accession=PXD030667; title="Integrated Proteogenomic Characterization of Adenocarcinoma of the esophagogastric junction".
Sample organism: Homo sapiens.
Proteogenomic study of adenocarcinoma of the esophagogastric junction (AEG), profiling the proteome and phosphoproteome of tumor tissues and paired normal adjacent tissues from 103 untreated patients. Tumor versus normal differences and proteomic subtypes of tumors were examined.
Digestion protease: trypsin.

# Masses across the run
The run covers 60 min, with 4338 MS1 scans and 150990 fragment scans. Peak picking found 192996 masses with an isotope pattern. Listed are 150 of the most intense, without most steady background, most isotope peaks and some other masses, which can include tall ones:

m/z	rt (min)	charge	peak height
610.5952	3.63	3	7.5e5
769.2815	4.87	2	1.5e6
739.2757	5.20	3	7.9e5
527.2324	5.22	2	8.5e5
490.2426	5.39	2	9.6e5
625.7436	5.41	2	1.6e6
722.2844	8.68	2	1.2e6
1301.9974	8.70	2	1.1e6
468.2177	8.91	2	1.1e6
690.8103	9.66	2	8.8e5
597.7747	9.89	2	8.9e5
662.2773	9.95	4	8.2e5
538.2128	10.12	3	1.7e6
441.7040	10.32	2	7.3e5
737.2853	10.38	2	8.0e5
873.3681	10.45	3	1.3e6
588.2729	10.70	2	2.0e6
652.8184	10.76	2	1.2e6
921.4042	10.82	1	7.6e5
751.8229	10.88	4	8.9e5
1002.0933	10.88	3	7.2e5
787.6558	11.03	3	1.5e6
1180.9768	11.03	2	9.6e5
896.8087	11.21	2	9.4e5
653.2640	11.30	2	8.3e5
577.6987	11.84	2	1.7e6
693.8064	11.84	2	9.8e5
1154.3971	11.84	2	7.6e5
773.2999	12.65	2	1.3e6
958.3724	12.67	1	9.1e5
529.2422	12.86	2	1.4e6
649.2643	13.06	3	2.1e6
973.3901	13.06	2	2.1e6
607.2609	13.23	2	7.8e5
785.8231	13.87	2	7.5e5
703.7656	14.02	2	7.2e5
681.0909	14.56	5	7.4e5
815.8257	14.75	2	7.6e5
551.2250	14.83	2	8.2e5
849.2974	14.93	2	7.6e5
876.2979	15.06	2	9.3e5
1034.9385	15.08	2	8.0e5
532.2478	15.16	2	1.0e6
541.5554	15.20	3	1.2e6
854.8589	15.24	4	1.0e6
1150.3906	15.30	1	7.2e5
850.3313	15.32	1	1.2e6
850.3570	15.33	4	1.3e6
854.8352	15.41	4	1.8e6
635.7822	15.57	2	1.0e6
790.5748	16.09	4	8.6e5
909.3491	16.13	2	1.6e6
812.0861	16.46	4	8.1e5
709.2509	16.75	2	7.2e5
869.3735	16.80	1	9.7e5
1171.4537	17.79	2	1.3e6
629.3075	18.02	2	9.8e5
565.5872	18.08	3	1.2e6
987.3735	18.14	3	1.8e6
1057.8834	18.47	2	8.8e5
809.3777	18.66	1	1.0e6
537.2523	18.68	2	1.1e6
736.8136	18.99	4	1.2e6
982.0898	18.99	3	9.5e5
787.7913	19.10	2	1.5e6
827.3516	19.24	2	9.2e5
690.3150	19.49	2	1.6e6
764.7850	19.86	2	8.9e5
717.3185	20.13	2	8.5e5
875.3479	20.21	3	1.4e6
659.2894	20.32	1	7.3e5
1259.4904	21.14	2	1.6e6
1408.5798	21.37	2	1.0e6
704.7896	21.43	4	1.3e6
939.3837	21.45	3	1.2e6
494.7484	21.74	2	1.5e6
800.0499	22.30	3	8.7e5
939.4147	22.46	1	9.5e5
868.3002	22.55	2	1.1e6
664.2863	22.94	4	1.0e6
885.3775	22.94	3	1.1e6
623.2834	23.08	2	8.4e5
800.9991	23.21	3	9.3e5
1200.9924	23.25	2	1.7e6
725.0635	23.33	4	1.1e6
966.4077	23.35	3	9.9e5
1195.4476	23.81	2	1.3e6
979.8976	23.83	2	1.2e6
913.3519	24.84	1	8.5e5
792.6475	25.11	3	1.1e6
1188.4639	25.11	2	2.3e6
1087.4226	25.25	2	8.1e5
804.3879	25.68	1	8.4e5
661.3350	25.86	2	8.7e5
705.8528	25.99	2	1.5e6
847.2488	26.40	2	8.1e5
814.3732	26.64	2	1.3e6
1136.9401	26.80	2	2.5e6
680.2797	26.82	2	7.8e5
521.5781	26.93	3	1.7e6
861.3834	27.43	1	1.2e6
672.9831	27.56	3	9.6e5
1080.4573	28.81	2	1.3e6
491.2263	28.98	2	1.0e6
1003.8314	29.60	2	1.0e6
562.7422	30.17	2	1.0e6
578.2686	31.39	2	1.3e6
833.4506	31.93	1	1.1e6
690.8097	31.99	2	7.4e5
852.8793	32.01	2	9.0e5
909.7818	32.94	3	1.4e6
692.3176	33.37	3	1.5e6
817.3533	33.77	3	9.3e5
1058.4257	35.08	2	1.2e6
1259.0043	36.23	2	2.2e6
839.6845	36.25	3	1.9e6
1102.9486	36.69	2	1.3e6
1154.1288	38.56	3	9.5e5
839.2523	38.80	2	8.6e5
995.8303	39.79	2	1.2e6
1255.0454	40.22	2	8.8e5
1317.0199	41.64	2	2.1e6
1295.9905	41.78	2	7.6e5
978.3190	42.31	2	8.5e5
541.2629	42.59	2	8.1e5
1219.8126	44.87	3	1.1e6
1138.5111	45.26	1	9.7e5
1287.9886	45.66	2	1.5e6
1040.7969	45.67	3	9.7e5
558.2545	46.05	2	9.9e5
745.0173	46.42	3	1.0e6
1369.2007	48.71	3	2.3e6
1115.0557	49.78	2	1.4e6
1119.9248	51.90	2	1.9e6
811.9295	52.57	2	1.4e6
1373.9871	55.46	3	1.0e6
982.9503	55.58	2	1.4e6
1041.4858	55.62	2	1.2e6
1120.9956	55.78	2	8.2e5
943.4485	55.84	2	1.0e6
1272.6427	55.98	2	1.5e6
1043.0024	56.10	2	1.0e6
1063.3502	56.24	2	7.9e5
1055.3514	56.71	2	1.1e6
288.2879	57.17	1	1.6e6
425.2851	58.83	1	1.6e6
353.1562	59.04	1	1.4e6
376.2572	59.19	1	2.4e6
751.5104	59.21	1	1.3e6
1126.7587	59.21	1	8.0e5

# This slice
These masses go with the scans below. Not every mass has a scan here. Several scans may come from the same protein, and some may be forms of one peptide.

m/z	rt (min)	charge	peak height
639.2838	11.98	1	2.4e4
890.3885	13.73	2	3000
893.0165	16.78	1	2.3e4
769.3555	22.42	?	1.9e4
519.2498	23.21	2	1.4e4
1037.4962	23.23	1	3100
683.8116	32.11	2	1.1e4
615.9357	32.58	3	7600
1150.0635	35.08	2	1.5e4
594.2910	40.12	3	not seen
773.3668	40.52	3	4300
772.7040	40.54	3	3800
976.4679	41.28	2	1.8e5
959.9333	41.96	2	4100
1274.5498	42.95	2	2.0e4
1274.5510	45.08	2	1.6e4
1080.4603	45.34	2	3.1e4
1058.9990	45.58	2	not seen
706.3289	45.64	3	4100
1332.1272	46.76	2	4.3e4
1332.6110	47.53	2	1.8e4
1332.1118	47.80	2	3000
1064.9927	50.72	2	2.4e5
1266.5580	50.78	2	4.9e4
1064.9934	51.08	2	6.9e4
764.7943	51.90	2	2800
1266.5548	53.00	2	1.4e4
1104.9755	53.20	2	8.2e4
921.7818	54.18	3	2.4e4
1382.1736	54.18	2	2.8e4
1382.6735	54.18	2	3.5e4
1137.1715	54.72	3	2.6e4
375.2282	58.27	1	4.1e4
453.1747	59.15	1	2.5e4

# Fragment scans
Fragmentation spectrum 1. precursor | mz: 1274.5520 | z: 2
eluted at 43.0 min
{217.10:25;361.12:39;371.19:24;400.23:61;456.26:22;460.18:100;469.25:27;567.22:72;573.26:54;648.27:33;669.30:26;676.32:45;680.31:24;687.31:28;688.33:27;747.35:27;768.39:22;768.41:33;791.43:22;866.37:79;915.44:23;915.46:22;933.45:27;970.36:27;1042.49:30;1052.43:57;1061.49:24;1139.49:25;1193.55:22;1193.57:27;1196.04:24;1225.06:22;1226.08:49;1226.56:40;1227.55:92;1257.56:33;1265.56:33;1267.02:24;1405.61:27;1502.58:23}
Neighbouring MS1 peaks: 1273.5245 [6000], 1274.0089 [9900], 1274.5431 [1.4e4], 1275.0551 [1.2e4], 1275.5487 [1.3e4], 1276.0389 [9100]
Shortlist:
1. ATLSSTSGLDLM(ox)SESGEGEIS(ph)PQR: very likely
From: LIM domain only protein 7 (LMO7, Q8WWI1)
Assignments:
- 400.23: y3
- 567.22: y4
- 680.31: y5
- 866.37: y7
- 1052.43: y9
- 1139.49: y10
- 1502.58: y13
- 933.45: b10
- 1193.57: b12
- 469.25: y4-H3PO4
- 768.39: y7-H3PO4
- 1257.56: y12-H3PO4
- 687.31: b8-H2O
- 915.44: b10-H2O
- 1265.56: parent-H2O^2+

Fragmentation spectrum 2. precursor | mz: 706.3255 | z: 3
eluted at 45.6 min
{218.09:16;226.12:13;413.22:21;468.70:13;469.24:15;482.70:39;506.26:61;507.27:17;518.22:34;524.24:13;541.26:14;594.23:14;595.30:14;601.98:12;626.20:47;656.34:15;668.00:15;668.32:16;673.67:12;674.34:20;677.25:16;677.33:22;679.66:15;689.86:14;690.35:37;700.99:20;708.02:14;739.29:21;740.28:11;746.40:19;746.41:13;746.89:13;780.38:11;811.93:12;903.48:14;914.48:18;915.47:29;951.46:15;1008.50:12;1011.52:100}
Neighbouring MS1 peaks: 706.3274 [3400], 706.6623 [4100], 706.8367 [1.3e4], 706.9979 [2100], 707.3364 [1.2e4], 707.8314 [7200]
Shortlist:
1. S(ph)ESLELPQAAPPQIYHEK: likely
2. SES(ph)LELPQAAPPQIYHEK: long shot
The doubt is over which residue is modified.
From: Josephin-1 (JOSD1, Q15040)
Assignments under the best match:
- 413.22: y3
- 914.48: y7
- 1011.52: y8
- 506.26: y8^2+
- 689.86: y12^2+
- 746.40: y13^2+
- 626.20: b5
- 739.29: b6
- 1008.50: b10-H3PO4
- 673.67: parent-H3PO4^3+

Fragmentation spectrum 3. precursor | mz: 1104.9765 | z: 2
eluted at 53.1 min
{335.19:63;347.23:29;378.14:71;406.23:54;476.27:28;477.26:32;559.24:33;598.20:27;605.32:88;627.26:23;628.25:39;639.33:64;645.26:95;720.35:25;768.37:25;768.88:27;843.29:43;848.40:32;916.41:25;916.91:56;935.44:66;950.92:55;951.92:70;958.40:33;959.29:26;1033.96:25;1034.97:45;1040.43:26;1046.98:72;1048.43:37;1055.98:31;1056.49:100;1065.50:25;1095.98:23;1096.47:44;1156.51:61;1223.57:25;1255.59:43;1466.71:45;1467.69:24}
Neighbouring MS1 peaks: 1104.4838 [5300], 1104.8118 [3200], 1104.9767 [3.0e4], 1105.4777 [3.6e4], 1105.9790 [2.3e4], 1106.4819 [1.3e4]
Shortlist:
1. LPS(ph)PTS(ph)PFSSLSQDQAATSK: very likely
From: LIM domain only protein 7 (LMO7, Q8WWI1)
Assignments:
- 335.19: y3
- 406.23: y4
- 477.26: y5
- 605.32: y6
- 720.35: y7
- 848.40: y8
- 935.44: y9
- 1466.71: y14
- 916.41: y17^2+
- 1048.43: y19^2+
- 378.14: b3
- 768.37: y15-H3PO4^2+
- 950.92: y18-H3PO4^2+
- 645.26: b6-H3PO4
- 1055.98: parent-H3PO4^2+
- 1096.47: parent-NH3^2+

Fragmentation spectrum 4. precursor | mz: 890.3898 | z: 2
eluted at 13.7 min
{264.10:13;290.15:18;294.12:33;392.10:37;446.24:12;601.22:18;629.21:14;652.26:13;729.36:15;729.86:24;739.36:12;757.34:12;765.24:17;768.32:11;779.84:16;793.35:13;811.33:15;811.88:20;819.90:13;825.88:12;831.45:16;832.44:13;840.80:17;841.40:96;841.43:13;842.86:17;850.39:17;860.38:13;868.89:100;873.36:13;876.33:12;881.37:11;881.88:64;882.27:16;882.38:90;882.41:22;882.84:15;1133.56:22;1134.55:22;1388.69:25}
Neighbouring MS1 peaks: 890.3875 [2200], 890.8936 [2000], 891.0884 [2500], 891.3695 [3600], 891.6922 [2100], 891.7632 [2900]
Shortlist:
1. SHS(ph)PSASQSGSQLRN(deam)R: long shot
2. SHS(ph)PSASQSGSQ(deam)LRNR: long shot
From: LIM domain only protein 7 (LMO7, Q8WWI1), if the peptide is right
Assignments under the best match:
- 446.24: y3
- 831.45: y7
- 1133.56: y10
- 1388.69: y13
- 392.10: b3
- 729.36: y14-H3PO4^2+
- 294.12: b3-H3PO4
- 629.21: b6-H2O
- 841.40: parent-H3PO4^2+
- 881.88: parent-NH3^2+
- 729.86: y14-H3PO4^2+ iso1
- 882.38: parent-NH3^2+ iso1

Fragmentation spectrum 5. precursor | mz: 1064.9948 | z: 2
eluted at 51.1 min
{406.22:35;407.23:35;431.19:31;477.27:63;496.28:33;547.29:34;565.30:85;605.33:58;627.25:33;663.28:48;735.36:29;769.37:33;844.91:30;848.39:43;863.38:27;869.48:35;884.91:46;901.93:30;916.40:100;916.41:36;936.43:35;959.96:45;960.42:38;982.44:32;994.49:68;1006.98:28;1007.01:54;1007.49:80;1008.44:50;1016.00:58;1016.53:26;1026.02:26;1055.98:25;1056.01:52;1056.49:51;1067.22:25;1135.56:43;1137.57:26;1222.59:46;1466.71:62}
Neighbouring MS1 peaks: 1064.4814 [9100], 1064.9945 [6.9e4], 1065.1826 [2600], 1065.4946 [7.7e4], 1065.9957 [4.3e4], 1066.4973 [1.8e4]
Compared with scan 3, this peptide measures about 79.96 Da lighter. The peaks in common include scan 3's y4, y5, y6, y14 and y17^2+. Shifted by that mass, divided by the ion's charge: that scan's y19^2+ to 1008.44.
Shortlist:
1. LPSPTS(ph)PFSSLSQDQAATSK: very likely
From: LIM domain only protein 7 (LMO7, Q8WWI1)
Assignments:
- 406.22: y4
- 477.27: y5
- 605.33: y6
- 1135.56: y11
- 1222.59: y12
- 1466.71: y14
- 916.41: y17^2+
- 1008.44: y19^2+
- 496.28: b5
- 663.28: b6
- 565.30: b6-H3PO4
- 1016.00: parent-H3PO4^2+
- 1055.98: parent-H2O^2+
- 1056.49: parent-NH3^2+

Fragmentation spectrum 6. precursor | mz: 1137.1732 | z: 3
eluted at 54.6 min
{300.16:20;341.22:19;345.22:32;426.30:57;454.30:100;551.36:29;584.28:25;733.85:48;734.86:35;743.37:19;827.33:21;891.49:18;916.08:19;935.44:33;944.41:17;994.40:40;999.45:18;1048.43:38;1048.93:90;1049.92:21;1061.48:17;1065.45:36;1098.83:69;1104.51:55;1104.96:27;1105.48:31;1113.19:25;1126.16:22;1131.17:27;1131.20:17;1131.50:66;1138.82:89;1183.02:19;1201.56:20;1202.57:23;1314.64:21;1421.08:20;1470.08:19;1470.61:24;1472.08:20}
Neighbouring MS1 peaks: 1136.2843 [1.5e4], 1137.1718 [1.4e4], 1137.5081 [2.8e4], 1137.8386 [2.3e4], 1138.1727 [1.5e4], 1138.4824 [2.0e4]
Shortlist: no reliable match

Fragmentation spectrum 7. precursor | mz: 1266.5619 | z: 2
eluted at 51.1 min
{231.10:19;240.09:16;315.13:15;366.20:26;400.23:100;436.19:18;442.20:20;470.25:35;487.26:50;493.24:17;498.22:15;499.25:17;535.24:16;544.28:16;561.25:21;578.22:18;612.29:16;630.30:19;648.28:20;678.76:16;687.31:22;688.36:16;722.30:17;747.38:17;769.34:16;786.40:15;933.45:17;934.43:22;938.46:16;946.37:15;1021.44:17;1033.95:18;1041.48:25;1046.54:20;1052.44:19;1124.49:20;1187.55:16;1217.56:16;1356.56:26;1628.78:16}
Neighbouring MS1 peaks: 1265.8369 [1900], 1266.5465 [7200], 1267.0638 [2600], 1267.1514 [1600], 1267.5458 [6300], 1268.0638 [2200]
Shortlist:
1. ATLSSTSGLDLMSES(ph)GEGEISPQR: likely
2. ATLSSTSGLDLMSESGEGEIS(ph)PQR: long shot
3. ATLSSTSGLDLMS(ph)ESGEGEISPQR: long shot
The doubt is over which residue is modified.
From: LIM domain only protein 7 (LMO7, Q8WWI1)
Assignments under the best match:
- 400.23: y3
- 487.26: y4
- 786.40: y7
- 933.45: b10
- 1046.54: b11
- 1041.48: y10-H3PO4
- 630.30: b7-H2O
- 687.31: b8-H2O
- 1217.56: parent-H3PO4^2+

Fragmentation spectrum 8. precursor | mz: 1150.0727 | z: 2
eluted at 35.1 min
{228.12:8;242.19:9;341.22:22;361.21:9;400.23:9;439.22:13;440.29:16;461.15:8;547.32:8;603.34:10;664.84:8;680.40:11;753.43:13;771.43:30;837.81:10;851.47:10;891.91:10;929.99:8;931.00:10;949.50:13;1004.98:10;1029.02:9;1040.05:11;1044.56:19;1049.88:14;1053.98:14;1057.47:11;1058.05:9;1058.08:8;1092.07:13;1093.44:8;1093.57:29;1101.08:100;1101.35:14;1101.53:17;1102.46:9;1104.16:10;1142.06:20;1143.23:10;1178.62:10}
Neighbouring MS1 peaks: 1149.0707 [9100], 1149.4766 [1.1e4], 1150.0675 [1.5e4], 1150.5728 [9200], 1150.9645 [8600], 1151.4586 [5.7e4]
Shortlist:
1. DKRPLSGPDVGT(ph)PQPAGLASGAK: long shot
2. DKRPLS(ph)GPDVGTPQPAGLASGAK: long shot
The doubt is over which residue is modified.
From: Serine/threonine-protein kinase PAK 4 (PAK4, O96013), if the peptide is right
Assignments under the best match:
- 603.34: y7
- 771.43: y9
- 400.23: b3
- 851.47: b8
- 753.43: y9-H2O
- 1101.08: parent-H3PO4^2+

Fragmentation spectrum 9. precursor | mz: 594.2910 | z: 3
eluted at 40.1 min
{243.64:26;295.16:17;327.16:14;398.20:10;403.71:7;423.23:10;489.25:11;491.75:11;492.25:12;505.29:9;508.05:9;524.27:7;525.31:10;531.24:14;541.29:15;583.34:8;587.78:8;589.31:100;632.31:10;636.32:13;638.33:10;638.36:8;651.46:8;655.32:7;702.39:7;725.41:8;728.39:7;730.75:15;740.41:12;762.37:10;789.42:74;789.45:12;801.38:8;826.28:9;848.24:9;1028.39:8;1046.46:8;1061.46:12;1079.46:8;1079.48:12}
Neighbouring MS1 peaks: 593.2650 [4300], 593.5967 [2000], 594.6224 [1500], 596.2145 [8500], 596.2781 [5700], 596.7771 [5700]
Shortlist:
1. SAS(ph)VNKEPVSLPGIM(ox)R: toss-up
2. S(ph)ASVNKEPVSLPGIM(ox)R: toss-up
The doubt is over which residue is modified.
From: LIM domain only protein 7 (LMO7, Q8WWI1)
Assignments under the best match:
- 492.25: y4
- 589.31: y5
- 295.16: y5^2+
- 702.39: y6
- 789.42: y7
- 728.39: y13^2+
- 1079.48: b10
- 525.31: y5-CH4SO
- 327.16: b4-H3PO4
- 398.20: b8-H3PO4^2+
- 1061.46: b10-H2O
- 531.24: b10-H2O^2+
- 587.78: b11-H2O^2+

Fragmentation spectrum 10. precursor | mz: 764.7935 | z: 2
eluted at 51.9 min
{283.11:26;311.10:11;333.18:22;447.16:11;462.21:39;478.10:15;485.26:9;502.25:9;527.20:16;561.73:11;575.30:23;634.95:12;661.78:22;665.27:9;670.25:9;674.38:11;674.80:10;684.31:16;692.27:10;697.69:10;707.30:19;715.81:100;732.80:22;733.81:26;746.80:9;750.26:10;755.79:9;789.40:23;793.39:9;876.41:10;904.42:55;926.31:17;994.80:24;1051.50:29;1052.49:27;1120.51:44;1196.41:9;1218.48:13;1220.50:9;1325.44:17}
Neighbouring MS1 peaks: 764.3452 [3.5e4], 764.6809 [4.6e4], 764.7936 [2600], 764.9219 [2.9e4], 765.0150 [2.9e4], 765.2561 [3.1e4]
Shortlist:
1. M(ox)YS(ph)FDDVLEEGK: near certain
From: LIM domain only protein 7 (LMO7, Q8WWI1)
Assignments:
- 333.18: y3
- 462.21: y4
- 575.30: y5
- 674.38: y6
- 789.40: y7
- 904.42: y8
- 1051.50: y9
- 1218.48: y10
- 311.10: b2
- 478.10: b3
- 1196.41: b9
- 1325.44: b10
- 1120.51: y10-H3PO4
- 527.20: b4-H3PO4
- 283.11: a2
- 715.81: parent-H3PO4^2+
- 732.80: parent-CH4SO^2+
- 755.79: parent-H2O^2+

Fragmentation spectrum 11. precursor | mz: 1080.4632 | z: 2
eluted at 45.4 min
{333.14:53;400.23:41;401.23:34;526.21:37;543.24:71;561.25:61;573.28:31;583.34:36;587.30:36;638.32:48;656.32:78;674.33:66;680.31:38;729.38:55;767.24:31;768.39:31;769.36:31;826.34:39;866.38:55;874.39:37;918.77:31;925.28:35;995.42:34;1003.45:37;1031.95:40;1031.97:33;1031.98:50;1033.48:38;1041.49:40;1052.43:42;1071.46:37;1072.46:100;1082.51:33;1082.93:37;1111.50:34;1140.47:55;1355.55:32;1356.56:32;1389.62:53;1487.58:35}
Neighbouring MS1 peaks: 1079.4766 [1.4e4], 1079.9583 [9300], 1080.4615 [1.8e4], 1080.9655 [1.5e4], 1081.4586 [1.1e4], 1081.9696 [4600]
Relative to scan 1, the neutral mass is about 388.18 Da lighter. The peaks in common include scan 1's y3, y5, y7 and y9.
Shortlist:
1. STSGLDLMSESGEGEIS(ph)PQR: near certain
From: LIM domain only protein 7 (LMO7, Q8WWI1)
Assignments:
- 400.23: y3
- 680.31: y5
- 866.38: y7
- 995.42: y8
- 1052.43: y9
- 1355.55: y12
- 333.14: b4
- 561.25: b6
- 674.33: b7
- 768.39: y7-H3PO4
- 1041.49: y10-H3PO4
- 543.24: b6-H2O
- 656.32: b7-H2O
- 874.39: b9-H2O
- 1003.45: b10-H2O
- 1071.46: parent-H2O^2+
- 1356.56: y12 iso1

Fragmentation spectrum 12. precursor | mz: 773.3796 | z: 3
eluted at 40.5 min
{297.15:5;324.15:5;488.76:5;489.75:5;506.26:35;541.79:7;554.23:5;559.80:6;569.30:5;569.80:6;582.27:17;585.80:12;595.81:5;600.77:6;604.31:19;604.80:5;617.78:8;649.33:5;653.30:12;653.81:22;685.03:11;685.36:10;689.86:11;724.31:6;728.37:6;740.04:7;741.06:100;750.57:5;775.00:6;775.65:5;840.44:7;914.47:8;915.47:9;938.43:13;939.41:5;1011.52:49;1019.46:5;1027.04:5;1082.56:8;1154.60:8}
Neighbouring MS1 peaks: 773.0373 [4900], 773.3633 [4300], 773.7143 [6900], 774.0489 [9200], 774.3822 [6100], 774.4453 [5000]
Shortlist:
1. AKS(ph)ESLELPQAAPPQIYHEK at M+2: toss-up
2. AKSES(ph)LELPQAAPPQIYHEK at M+2: toss-up
The doubt is over which residue is modified.
From: Josephin-1 (JOSD1, Q15040)
Assignments under the best match:
- 914.47: y7
- 1011.52: y8
- 506.26: y8^2+
- 1082.56: y9
- 541.79: y9^2+
- 689.86: y12^2+
- 938.43: b8
- 582.27: b10^2+
- 617.78: b11^2+
- 653.30: b12^2+
- 840.44: b8-H3PO4
- 604.31: b12-H3PO4^2+
- 740.04: parent-H3PO4^3+
- 297.15: internal PQA
- 653.81: b12^2+ iso1
- 915.47: y7 iso1

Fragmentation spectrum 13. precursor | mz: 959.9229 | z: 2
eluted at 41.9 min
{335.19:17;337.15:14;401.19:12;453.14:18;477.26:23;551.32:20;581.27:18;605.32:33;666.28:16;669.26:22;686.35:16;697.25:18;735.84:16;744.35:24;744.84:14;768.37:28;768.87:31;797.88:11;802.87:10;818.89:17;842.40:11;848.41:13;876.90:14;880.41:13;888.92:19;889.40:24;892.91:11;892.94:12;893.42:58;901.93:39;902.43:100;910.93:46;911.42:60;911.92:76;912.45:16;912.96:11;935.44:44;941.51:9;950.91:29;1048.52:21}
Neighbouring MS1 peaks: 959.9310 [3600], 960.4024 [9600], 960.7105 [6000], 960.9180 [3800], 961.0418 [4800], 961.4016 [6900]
Against scan 5, this peptide measures about 210.14 Da lighter. Recurring here: that scan's y5 and y6. Moved by the same mass: that scan's b6 to 453.14 (b4 here).
Shortlist:
1. SPTS(ph)PFSSLSQDQAATSK: likely
2. SPTSPFS(ph)SLSQDQAATSK: long shot
3. SPTSPFSS(ph)LSQDQAATSK: long shot
The doubt is over which residue is modified.
From: LIM domain only protein 7 (LMO7, Q8WWI1)
Assignments under the best match:
- 335.19: y3
- 477.26: y5
- 605.32: y6
- 848.41: y8
- 935.44: y9
- 1048.52: y10
- 453.14: b4
- 697.25: b6
- 768.37: y15-H3PO4^2+
- 818.89: y16-H3PO4^2+
- 669.26: a6
- 910.93: parent-H3PO4^2+
- 950.91: parent-H2O^2+
- 768.87: y15-H3PO4^2+ iso1

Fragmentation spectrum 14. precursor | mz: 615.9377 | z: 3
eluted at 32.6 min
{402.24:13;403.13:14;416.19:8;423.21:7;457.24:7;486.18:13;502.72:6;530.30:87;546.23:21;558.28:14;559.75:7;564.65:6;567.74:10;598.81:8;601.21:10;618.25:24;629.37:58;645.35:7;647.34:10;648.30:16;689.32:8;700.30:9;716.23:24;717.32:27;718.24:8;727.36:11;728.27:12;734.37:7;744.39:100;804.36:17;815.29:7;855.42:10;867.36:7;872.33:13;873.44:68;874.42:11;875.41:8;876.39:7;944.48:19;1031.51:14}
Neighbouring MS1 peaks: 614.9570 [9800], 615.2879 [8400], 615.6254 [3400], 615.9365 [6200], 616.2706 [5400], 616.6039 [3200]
Shortlist:
1. SKS(ph)MSDVSAEDVQNLR: toss-up
2. S(ph)KSMSDVSAEDVQNLR: toss-up
3. SKSMS(ph)DVSAEDVQNLR: long shot
The doubt is over which residue is modified.
From: LIM domain only protein 7 (LMO7, Q8WWI1)
Assignments under the best match:
- 402.24: y3
- 530.30: y4
- 629.37: y5
- 744.39: y6
- 873.44: y7
- 944.48: y8
- 1031.51: y9
- 601.21: b5
- 716.23: b6
- 815.29: b7
- 727.36: y6-NH3
- 855.42: y7-H2O
- 416.19: b4-H3PO4
- 618.25: b6-H3PO4
- 717.32: b7-H3PO4
- 804.36: b8-H3PO4
- 875.41: b9-H3PO4
- 502.72: b10-H3PO4^2+

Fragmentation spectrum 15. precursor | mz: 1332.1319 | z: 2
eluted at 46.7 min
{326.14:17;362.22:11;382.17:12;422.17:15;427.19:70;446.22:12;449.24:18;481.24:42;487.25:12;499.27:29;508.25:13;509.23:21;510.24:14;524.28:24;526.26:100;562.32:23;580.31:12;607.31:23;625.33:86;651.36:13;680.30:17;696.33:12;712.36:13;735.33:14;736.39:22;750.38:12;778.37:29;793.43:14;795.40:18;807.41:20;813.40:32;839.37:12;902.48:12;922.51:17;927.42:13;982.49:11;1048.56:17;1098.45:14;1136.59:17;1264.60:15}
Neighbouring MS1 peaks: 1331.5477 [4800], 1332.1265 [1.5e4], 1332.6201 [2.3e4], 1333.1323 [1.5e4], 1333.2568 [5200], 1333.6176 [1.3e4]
Shortlist:
1. TPNNVVSTPAPSPDAS(ph)QLASSLSSQK: toss-up
2. TPNNVVSTPAPS(ph)PDASQLASSLSSQK: toss-up
The doubt is over which residue is modified.
From: LIM domain only protein 7 (LMO7, Q8WWI1)
Assignments under the best match:
- 449.24: y4
- 562.32: y5
- 736.39: y7
- 807.41: y8
- 1048.56: y10
- 427.19: b4
- 526.26: b5
- 625.33: b6
- 712.36: b7
- 813.40: b8
- 902.48: y9-H2O
- 508.25: b5-H2O
- 509.23: b5-NH3
- 795.40: b8-H2O
- 524.28: internal PNNVV

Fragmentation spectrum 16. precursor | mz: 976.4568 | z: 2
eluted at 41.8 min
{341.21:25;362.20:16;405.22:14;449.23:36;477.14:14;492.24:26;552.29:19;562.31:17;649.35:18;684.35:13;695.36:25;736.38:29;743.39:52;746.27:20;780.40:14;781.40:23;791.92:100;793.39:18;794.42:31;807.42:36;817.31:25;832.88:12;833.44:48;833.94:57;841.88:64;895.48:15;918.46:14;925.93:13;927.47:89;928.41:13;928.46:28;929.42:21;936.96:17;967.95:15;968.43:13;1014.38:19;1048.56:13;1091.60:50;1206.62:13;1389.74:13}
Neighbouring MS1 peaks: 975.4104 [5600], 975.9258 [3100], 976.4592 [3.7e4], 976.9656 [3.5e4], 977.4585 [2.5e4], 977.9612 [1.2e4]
Shortlist:
1. TPAPS(ph)PDASQLASSLSSQK: near certain
From: LIM domain only protein 7 (LMO7, Q8WWI1)
Assignments:
- 362.20: y3
- 449.23: y4
- 649.35: y6
- 736.38: y7
- 807.42: y8
- 1048.56: y10
- 1206.62: y12
- 841.88: y16^2+
- 925.93: y18^2+
- 746.27: b7
- 817.31: b8
- 832.88: y16-H2O^2+
- 1014.38: b10-H2O
- 927.47: parent-H3PO4^2+
- 967.95: parent-NH3^2+
- 477.14: internal PS(ph)PD

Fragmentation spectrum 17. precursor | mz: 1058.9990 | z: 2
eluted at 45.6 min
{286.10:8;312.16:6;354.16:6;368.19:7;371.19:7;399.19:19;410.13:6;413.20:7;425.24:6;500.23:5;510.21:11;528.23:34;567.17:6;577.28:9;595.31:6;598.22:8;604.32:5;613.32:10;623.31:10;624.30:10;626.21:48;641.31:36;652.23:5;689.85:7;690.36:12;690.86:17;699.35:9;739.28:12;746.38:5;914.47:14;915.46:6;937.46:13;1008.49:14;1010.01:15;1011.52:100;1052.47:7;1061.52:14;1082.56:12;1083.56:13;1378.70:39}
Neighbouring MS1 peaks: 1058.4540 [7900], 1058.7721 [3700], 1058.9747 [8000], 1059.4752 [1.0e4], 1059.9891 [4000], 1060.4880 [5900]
Shortlist:
1. SES(ph)LELPQAAPPQIYHEK: toss-up
2. S(ph)ESLELPQAAPPQIYHEK: long shot
The doubt is over which residue is modified.
From: Josephin-1 (JOSD1, Q15040)
Assignments under the best match:
- 413.20: y3
- 914.47: y7
- 1011.52: y8
- 1082.56: y9
- 1378.70: y12
- 689.85: y12^2+
- 746.38: y13^2+
- 626.21: b5
- 739.28: b6
- 286.10: b3-H3PO4
- 399.19: b4-H3PO4
- 528.23: b5-H3PO4
- 641.31: b6-H3PO4
- 937.46: b9-H3PO4
- 1008.49: b10-H3PO4
- 1010.01: parent-H3PO4^2+
- 368.19: internal PQAA
- 410.13: internal ES(ph)L
- 1083.56: y9 iso1

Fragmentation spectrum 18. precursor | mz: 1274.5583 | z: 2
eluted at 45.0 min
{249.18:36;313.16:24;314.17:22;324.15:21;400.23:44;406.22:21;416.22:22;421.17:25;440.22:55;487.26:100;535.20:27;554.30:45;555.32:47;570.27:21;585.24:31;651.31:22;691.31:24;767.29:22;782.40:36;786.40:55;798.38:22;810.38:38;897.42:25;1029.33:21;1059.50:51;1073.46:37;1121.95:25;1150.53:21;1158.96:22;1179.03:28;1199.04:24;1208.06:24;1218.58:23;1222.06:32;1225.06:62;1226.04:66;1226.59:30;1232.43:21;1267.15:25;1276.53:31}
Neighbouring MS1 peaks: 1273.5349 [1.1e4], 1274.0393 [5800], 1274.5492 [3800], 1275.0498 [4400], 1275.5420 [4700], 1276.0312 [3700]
Shortlist:
1. ATLSSTSGLDLM(ox)S(ph)ESGEGEISPQR: long shot
2. ATLSS(ph)TSGLDLM(ox)SESGEGEISPQR: long shot
3. ATLS(ph)STSGLDLM(ox)SESGEGEISPQR: long shot
The doubt is over which residue is modified.
From: LIM domain only protein 7 (LMO7, Q8WWI1), if the peptide is right
Assignments under the best match:
- 400.23: y3
- 487.26: y4
- 786.40: y7
- 1059.50: y10

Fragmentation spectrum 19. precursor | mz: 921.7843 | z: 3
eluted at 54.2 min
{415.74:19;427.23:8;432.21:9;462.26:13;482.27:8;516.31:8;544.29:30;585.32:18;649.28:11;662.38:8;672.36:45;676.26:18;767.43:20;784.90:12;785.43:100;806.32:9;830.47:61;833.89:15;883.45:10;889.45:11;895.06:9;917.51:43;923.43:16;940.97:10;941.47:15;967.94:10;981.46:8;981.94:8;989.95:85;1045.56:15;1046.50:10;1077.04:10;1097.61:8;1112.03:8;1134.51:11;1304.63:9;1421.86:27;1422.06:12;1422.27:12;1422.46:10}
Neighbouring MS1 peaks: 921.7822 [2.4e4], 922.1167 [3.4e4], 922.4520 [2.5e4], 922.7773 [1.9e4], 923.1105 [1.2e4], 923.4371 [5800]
Shortlist:
1. VTTEIQLPSQS(ph)PVEEQSPASLSSLR: very likely
From: LIM domain only protein 7 (LMO7, Q8WWI1)
Assignments:
- 462.26: y4
- 662.38: y6
- 830.47: y8
- 415.74: y8^2+
- 917.51: y9
- 1045.56: y10
- 833.89: y15^2+
- 989.95: y18^2+
- 1046.50: y19^2+
- 544.29: b5
- 672.36: b6
- 785.43: b7
- 784.90: y15-H3PO4^2+
- 940.97: y18-H3PO4^2+
- 767.43: b7-H2O
- 676.26: internal PSQS(ph)PV
- 941.47: y18-H3PO4^2+ iso1

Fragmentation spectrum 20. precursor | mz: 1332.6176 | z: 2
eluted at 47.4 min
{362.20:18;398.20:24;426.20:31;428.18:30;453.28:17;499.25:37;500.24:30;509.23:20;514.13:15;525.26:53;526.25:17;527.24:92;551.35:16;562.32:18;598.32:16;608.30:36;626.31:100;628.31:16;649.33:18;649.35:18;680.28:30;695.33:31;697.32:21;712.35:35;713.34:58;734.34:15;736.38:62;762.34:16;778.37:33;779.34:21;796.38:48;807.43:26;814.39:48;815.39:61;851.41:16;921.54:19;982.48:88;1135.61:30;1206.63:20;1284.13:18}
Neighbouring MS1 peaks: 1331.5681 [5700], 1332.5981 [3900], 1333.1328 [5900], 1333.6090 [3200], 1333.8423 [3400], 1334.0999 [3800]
Against scan 16, this peptide measures about 712.32 Da heavier. Shared peaks include that scan's y3, y6, y7, y8 and y12.
Shortlist:
1. TPNN(deam)VVST(ph)PAPSPDASQLASSLSSQK: toss-up
2. TPN(deam)NVVST(ph)PAPSPDASQLASSLSSQK: long shot
From: LIM domain only protein 7 (LMO7, Q8WWI1)
Assignments under the best match:
- 362.20: y3
- 562.32: y5
- 649.35: y6
- 736.38: y7
- 807.43: y8
- 1135.61: y11
- 1206.63: y12
- 428.18: b4
- 527.24: b5
- 626.31: b6
- 713.34: b7
- 509.23: b5-H2O
- 608.30: b6-H2O
- 695.33: b7-H2O
- 796.38: b8-H3PO4
- 499.25: a5
- 598.32: a6
- 426.20: internal PNN(deam)V
- 525.26: internal PNN(deam)VV

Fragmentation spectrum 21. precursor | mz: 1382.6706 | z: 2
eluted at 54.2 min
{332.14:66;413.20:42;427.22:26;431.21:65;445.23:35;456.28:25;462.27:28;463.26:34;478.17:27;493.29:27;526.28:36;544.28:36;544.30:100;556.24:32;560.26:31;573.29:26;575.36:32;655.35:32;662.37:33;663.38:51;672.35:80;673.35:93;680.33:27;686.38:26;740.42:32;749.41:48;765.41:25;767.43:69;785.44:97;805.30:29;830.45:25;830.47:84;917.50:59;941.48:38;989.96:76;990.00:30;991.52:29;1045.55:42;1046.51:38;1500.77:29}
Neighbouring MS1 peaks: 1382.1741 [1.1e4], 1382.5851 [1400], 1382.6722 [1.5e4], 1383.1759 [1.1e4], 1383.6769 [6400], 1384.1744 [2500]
Shortlist:
1. VTTEIQLPSQS(ph)PVEEQSPASLSSLR at M+1: likely
2. VTTEIQLPS(ph)QSPVEEQSPASLSSLR at M+1: long shot
The doubt is over which residue is modified.
From: LIM domain only protein 7 (LMO7, Q8WWI1)
Assignments under the best match:
- 462.27: y4
- 575.36: y5
- 662.37: y6
- 830.47: y8
- 917.50: y9
- 1045.55: y10
- 989.96: y18^2+
- 1046.51: y19^2+
- 431.21: b4
- 544.30: b5
- 672.35: b6
- 785.44: b7
- 413.20: b4-H2O
- 526.28: b5-H2O
- 767.43: b7-H2O
- 445.23: internal TTEI
- 663.38: y6 iso1

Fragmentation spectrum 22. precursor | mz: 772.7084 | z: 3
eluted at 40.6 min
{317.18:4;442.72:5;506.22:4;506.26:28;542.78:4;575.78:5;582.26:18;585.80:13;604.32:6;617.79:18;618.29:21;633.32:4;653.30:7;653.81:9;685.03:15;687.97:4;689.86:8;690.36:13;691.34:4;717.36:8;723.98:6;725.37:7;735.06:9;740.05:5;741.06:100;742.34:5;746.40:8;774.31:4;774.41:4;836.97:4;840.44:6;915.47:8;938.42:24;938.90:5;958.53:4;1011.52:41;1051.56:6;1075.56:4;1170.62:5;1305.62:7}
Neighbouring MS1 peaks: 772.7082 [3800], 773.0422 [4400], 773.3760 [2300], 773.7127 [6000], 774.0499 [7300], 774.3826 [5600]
Shortlist:
1. AKS(ph)ESLELPQAAPPQIYHEK: toss-up
2. AKSES(ph)LELPQAAPPQIYHEK: toss-up
The doubt is over which residue is modified.
From: Josephin-1 (JOSD1, Q15040)
Assignments under the best match:
- 1011.52: y8
- 506.26: y8^2+
- 689.86: y12^2+
- 746.40: y13^2+
- 938.42: b8
- 582.26: b10^2+
- 617.79: b11^2+
- 1305.62: b12
- 653.30: b12^2+
- 840.44: b8-H3PO4
- 604.32: b12-H3PO4^2+
- 740.05: parent-H3PO4^3+
- 690.36: y12^2+ iso1

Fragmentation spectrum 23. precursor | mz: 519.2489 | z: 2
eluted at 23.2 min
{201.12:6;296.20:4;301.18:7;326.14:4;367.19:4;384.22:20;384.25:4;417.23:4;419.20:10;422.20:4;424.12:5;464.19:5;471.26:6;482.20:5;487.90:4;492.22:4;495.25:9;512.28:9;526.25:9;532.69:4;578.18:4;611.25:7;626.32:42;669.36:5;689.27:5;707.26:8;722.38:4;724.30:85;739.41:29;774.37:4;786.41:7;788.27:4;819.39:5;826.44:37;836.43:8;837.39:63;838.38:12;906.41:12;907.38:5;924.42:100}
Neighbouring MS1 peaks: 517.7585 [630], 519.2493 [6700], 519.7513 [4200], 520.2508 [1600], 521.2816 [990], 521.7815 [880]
Shortlist:
1. ISINQT(ph)PGK: very likely
From: LIM domain only protein 7 (LMO7, Q8WWI1)
Assignments:
- 301.18: y3
- 482.20: y4
- 724.30: y6
- 837.39: y7
- 419.20: y7^2+
- 924.42: y8
- 201.12: b2
- 384.22: y4-H3PO4
- 464.19: y4-H2O
- 512.28: y5-H3PO4
- 626.32: y6-H3PO4
- 707.26: y6-NH3
- 739.41: y7-H3PO4
- 819.39: y7-H2O
- 826.44: y8-H3PO4
- 906.41: y8-H2O
- 907.38: y8-NH3
- 296.20: b3-H2O

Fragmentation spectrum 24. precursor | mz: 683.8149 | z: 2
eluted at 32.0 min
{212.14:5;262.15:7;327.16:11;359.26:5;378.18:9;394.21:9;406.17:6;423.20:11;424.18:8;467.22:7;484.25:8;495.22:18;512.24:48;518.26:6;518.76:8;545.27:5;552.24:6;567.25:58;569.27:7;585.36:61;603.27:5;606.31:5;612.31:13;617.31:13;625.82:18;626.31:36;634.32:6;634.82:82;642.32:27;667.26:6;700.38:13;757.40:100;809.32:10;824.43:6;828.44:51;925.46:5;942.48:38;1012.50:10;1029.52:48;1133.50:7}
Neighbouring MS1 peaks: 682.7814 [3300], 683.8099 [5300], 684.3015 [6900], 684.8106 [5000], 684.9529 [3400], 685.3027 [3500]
Shortlist:
1. GS(ph)LSNAGDPEIVK: near certain
From: Nardilysin (NRDC, O43847)
Assignments:
- 359.26: y3
- 585.36: y5
- 700.38: y6
- 757.40: y7
- 828.44: y8
- 942.48: y9
- 1029.52: y10
- 925.46: y9-NH3
- 1012.50: y10-NH3
- 606.31: y12-H3PO4^2+
- 327.16: b4-H3PO4
- 512.24: b6-H3PO4
- 569.27: b7-H3PO4
- 634.82: parent-H3PO4^2+

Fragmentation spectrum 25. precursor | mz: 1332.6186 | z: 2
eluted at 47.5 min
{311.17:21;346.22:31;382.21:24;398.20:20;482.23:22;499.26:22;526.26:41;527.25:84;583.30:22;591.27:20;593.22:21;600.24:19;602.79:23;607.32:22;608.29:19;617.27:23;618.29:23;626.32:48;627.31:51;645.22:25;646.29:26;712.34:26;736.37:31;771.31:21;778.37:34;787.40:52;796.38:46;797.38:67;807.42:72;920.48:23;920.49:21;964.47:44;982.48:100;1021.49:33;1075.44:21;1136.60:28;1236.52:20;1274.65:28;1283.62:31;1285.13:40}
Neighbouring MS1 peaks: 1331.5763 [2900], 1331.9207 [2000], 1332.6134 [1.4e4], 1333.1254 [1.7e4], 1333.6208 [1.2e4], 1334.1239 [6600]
Shortlist:
1. TPNN(deam)VVSTPAPSPDAS(ph)QLASSLSSQK: long shot
2. TPN(deam)NVVSTPAPSPDAS(ph)QLASSLSSQK: long shot
From: LIM domain only protein 7 (LMO7, Q8WWI1), if the peptide is right
Assignments under the best match:
- 736.37: y7
- 807.42: y8
- 920.49: y9
- 527.25: b5
- 626.32: b6
- 982.48: b10
- 608.29: b6-H2O
- 796.38: b8-H2O
- 797.38: b8-NH3
- 964.47: b10-H2O
- 1283.62: parent-H3PO4^2+

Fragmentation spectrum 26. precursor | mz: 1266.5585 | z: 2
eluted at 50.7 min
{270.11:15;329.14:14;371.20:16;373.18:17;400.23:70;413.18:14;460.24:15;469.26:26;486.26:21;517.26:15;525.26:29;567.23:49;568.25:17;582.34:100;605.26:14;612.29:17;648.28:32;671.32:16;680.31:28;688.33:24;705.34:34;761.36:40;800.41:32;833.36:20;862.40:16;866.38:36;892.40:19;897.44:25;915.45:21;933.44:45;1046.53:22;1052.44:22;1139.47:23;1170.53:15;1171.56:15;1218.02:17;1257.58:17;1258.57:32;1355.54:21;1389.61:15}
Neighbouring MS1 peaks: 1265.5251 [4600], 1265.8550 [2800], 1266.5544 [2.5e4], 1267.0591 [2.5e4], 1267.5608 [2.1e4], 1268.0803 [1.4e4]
Compared with scan 1, this peptide measures about 15.99 Da lighter. The peaks in common include that scan's b10, y3, y4, y5, y7, y9 and y10.
Shortlist:
1. ATLSSTSGLDLMSESGEGEIS(ph)PQR: near certain
From: LIM domain only protein 7 (LMO7, Q8WWI1)
Assignments:
- 400.23: y3
- 567.23: y4
- 680.31: y5
- 866.38: y7
- 1052.44: y9
- 1139.47: y10
- 1355.54: y12
- 460.24: b5
- 705.34: b8
- 933.44: b10
- 1046.53: b11
- 469.26: y4-H3PO4
- 582.34: y5-H3PO4
- 897.44: y8-H3PO4
- 1170.53: y11-H3PO4
- 800.41: b9-H2O
- 915.45: b10-H2O

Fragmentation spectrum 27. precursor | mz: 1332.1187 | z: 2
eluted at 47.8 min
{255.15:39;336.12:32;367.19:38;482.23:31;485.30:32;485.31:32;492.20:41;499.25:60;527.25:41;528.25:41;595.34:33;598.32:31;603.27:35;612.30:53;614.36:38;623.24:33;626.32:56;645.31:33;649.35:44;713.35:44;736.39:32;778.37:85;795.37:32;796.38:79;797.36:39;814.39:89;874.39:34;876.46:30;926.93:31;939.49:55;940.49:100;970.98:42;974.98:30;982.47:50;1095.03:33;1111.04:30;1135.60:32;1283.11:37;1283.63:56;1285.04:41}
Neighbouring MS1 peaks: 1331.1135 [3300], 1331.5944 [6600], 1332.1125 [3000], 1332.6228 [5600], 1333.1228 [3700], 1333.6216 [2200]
Shortlist:
1. TPNNVVSTPAPS(ph)PDASQLASSLSSQK: long shot
2. T(ph)PNNVVSTPAPSPDASQLASSLSSQK: long shot
The doubt is over which residue is modified.
From: LIM domain only protein 7 (LMO7, Q8WWI1), if the peptide is right
Assignments under the best match:
- 649.35: y6
- 736.39: y7
- 1135.60: y11
- 970.98: y20-H3PO4^2+
- 796.38: b8-NH3

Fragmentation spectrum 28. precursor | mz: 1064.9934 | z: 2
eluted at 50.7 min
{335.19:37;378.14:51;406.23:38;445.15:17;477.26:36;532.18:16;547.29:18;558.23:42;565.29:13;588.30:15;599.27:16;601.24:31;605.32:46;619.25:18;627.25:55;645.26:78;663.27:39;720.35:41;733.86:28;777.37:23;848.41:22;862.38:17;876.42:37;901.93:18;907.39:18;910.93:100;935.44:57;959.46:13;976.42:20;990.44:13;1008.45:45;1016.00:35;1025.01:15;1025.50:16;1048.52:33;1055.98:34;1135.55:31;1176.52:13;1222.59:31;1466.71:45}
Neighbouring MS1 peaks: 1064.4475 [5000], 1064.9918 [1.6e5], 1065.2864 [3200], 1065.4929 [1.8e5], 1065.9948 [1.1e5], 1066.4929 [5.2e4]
Same precursor as scan 5 and at about the same time. A modification may sit on another residue here, which would move the fragments between the two sites. The peaks in common include that scan's b6, y4, y5, y6, y11, y12, y14 and y19^2+.
Shortlist:
1. LPS(ph)PTSPFSSLSQDQAATSK: near certain
From: LIM domain only protein 7 (LMO7, Q8WWI1)
Assignments:
- 335.19: y3
- 406.23: y4
- 477.26: y5
- 605.32: y6
- 720.35: y7
- 848.41: y8
- 935.44: y9
- 1048.52: y10
- 1135.55: y11
- 1222.59: y12
- 1466.71: y14
- 733.86: y14^2+
- 777.37: y15^2+
- 876.42: y17^2+
- 1008.45: y19^2+
- 378.14: b3
- 663.27: b6
- 907.39: b8
- 588.30: y6-NH3
- 910.93: y18-H3PO4^2+
- 959.46: y19-H3PO4^2+
- 558.23: b5-H2O
- 565.29: b6-H3PO4
- 645.26: b6-H2O
- 976.42: b9-H2O
- 1176.52: b11-H2O
- 1016.00: parent-H3PO4^2+
- 1055.98: parent-H2O^2+

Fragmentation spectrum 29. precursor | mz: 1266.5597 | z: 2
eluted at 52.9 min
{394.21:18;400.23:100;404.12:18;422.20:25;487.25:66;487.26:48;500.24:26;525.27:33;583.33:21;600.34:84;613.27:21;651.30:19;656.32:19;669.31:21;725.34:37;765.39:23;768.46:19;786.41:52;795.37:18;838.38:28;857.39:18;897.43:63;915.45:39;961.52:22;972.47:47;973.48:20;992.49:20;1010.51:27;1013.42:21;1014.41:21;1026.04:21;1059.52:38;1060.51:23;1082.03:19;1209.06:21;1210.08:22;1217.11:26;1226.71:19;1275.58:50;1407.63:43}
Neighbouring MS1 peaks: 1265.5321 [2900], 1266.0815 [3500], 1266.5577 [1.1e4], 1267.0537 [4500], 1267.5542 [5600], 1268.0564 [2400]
Shortlist:
1. ATLSSTS(ph)GLDLMSESGEGEISPQR: long shot
2. ATLSS(ph)TSGLDLMSESGEGEISPQR: long shot
3. ATLS(ph)STSGLDLMSESGEGEISPQR: long shot
4. ATLSST(ph)SGLDLMSESGEGEISPQR: long shot
The doubt is over which residue is modified.
From: LIM domain only protein 7 (LMO7, Q8WWI1)
Assignments under the best match:
- 400.23: y3
- 487.26: y4
- 600.34: y5
- 786.41: y7
- 915.45: y8
- 972.47: y9
- 1059.52: y10
- 1275.58: y12
- 1013.42: b10
- 583.33: y5-NH3
- 897.43: y8-H2O

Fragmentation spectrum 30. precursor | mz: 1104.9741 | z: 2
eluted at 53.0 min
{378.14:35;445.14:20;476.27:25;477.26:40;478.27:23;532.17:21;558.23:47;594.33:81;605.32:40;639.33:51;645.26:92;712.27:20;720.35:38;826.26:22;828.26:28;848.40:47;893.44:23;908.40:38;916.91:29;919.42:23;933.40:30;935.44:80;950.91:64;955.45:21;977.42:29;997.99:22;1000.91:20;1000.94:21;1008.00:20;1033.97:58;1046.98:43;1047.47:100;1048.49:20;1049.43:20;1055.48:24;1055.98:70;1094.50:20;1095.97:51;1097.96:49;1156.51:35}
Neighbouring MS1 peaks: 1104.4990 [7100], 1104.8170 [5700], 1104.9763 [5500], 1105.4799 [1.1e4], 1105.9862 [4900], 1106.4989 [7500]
Shortlist:
1. LPS(ph)PTS(ph)PFSSLSQDQAATSK: long shot
2. LPS(ph)PTSPFSS(ph)LSQDQAATSK: long shot
3. LPS(ph)PTSPFS(ph)SLSQDQAATSK: long shot
4. LPS(ph)PT(ph)SPFSSLSQDQAATSK: long shot
The doubt is over which residue is modified.
From: LIM domain only protein 7 (LMO7, Q8WWI1), if the peptide is right
Assignments under the best match:
- 477.26: y5
- 605.32: y6
- 720.35: y7
- 848.40: y8
- 935.44: y9
- 378.14: b3
- 950.91: y18-H3PO4^2+
- 558.23: b5-H2O
- 645.26: b6-H3PO4
- 1055.98: parent-H3PO4^2+
- 1095.97: parent-H2O^2+

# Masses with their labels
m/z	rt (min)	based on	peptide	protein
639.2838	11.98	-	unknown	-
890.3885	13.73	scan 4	SHS(ph)PSASQSGSQLRN(deam)R (only a guess)	LMO7, if the peptide is right
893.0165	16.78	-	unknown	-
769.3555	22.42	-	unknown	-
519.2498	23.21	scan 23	ISINQT(ph)PGK	LMO7
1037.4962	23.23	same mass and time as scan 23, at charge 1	ISINQT(ph)PGK	LMO7
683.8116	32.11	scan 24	GS(ph)LSNAGDPEIVK	NRDC
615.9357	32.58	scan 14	SKS(ph)MSDVSAEDVQNLR (site uncertain)	LMO7
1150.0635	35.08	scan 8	DKRPLSGPDVGT(ph)PQPAGLASGAK (only a guess)	PAK4, if the peptide is right
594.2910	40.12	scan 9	SAS(ph)VNKEPVSLPGIM(ox)R (site uncertain)	LMO7
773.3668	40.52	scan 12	AKS(ph)ESLELPQAAPPQIYHEK at M+2 (site uncertain)	JOSD1
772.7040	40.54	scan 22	AKS(ph)ESLELPQAAPPQIYHEK (site uncertain)	JOSD1
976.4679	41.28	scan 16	TPAPS(ph)PDASQLASSLSSQK	LMO7
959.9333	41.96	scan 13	SPTS(ph)PFSSLSQDQAATSK (site uncertain)	LMO7
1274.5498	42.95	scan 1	ATLSSTSGLDLM(ox)SESGEGEIS(ph)PQR	LMO7
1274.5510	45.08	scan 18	ATLSSTSGLDLM(ox)S(ph)ESGEGEISPQR (only a guess)	LMO7, if the peptide is right
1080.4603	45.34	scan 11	STSGLDLMSESGEGEIS(ph)PQR	LMO7
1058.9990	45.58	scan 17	SES(ph)LELPQAAPPQIYHEK (site uncertain)	JOSD1
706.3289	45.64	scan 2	S(ph)ESLELPQAAPPQIYHEK (site uncertain)	JOSD1
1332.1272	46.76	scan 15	TPNNVVSTPAPSPDAS(ph)QLASSLSSQK (site uncertain)	LMO7
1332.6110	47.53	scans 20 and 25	TPNN(deam)VVST(ph)PAPSPDASQLASSLSSQK (uncertain)	LMO7
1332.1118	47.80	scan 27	TPNNVVSTPAPS(ph)PDASQLASSLSSQK (only a guess)	LMO7, if the peptide is right
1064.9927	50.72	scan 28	LPS(ph)PTSPFSSLSQDQAATSK	LMO7
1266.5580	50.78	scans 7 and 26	ATLSSTSGLDLMSESGEGEIS(ph)PQR	LMO7
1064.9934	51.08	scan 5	LPSPTS(ph)PFSSLSQDQAATSK	LMO7
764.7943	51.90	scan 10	M(ox)YS(ph)FDDVLEEGK	LMO7
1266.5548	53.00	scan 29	ATLSSTS(ph)GLDLMSESGEGEISPQR (site uncertain)	LMO7
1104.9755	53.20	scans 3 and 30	LPS(ph)PTS(ph)PFSSLSQDQAATSK	LMO7
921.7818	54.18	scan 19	VTTEIQLPSQS(ph)PVEEQSPASLSSLR	LMO7
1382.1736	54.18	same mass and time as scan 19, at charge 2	VTTEIQLPSQS(ph)PVEEQSPASLSSLR	LMO7
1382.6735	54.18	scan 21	VTTEIQLPSQS(ph)PVEEQSPASLSSLR at M+1 (site uncertain)	LMO7
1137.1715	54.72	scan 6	unknown	-
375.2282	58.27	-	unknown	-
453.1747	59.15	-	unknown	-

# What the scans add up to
- Scans 1, 3, 5, 7, 9, 10, 11, 13, 14, 15, 16, 19, 20, 21, 23, 26, 28 and 29: 11 peptides of LIM domain only protein 7 (LMO7, Q8WWI1). These scans cover residues 702-717, 803-814, 857-881, 949-974, 986-1029, 1043-1051 and 1491-1506 of its 1683 residues. Scans 4, 18, 25, 27 and 30 may belong here too.
- Scans 2, 12, 17 and 22: 2 peptides of Josephin-1 (JOSD1, Q15040). These scans cover residues 11-30 of its 202 residues.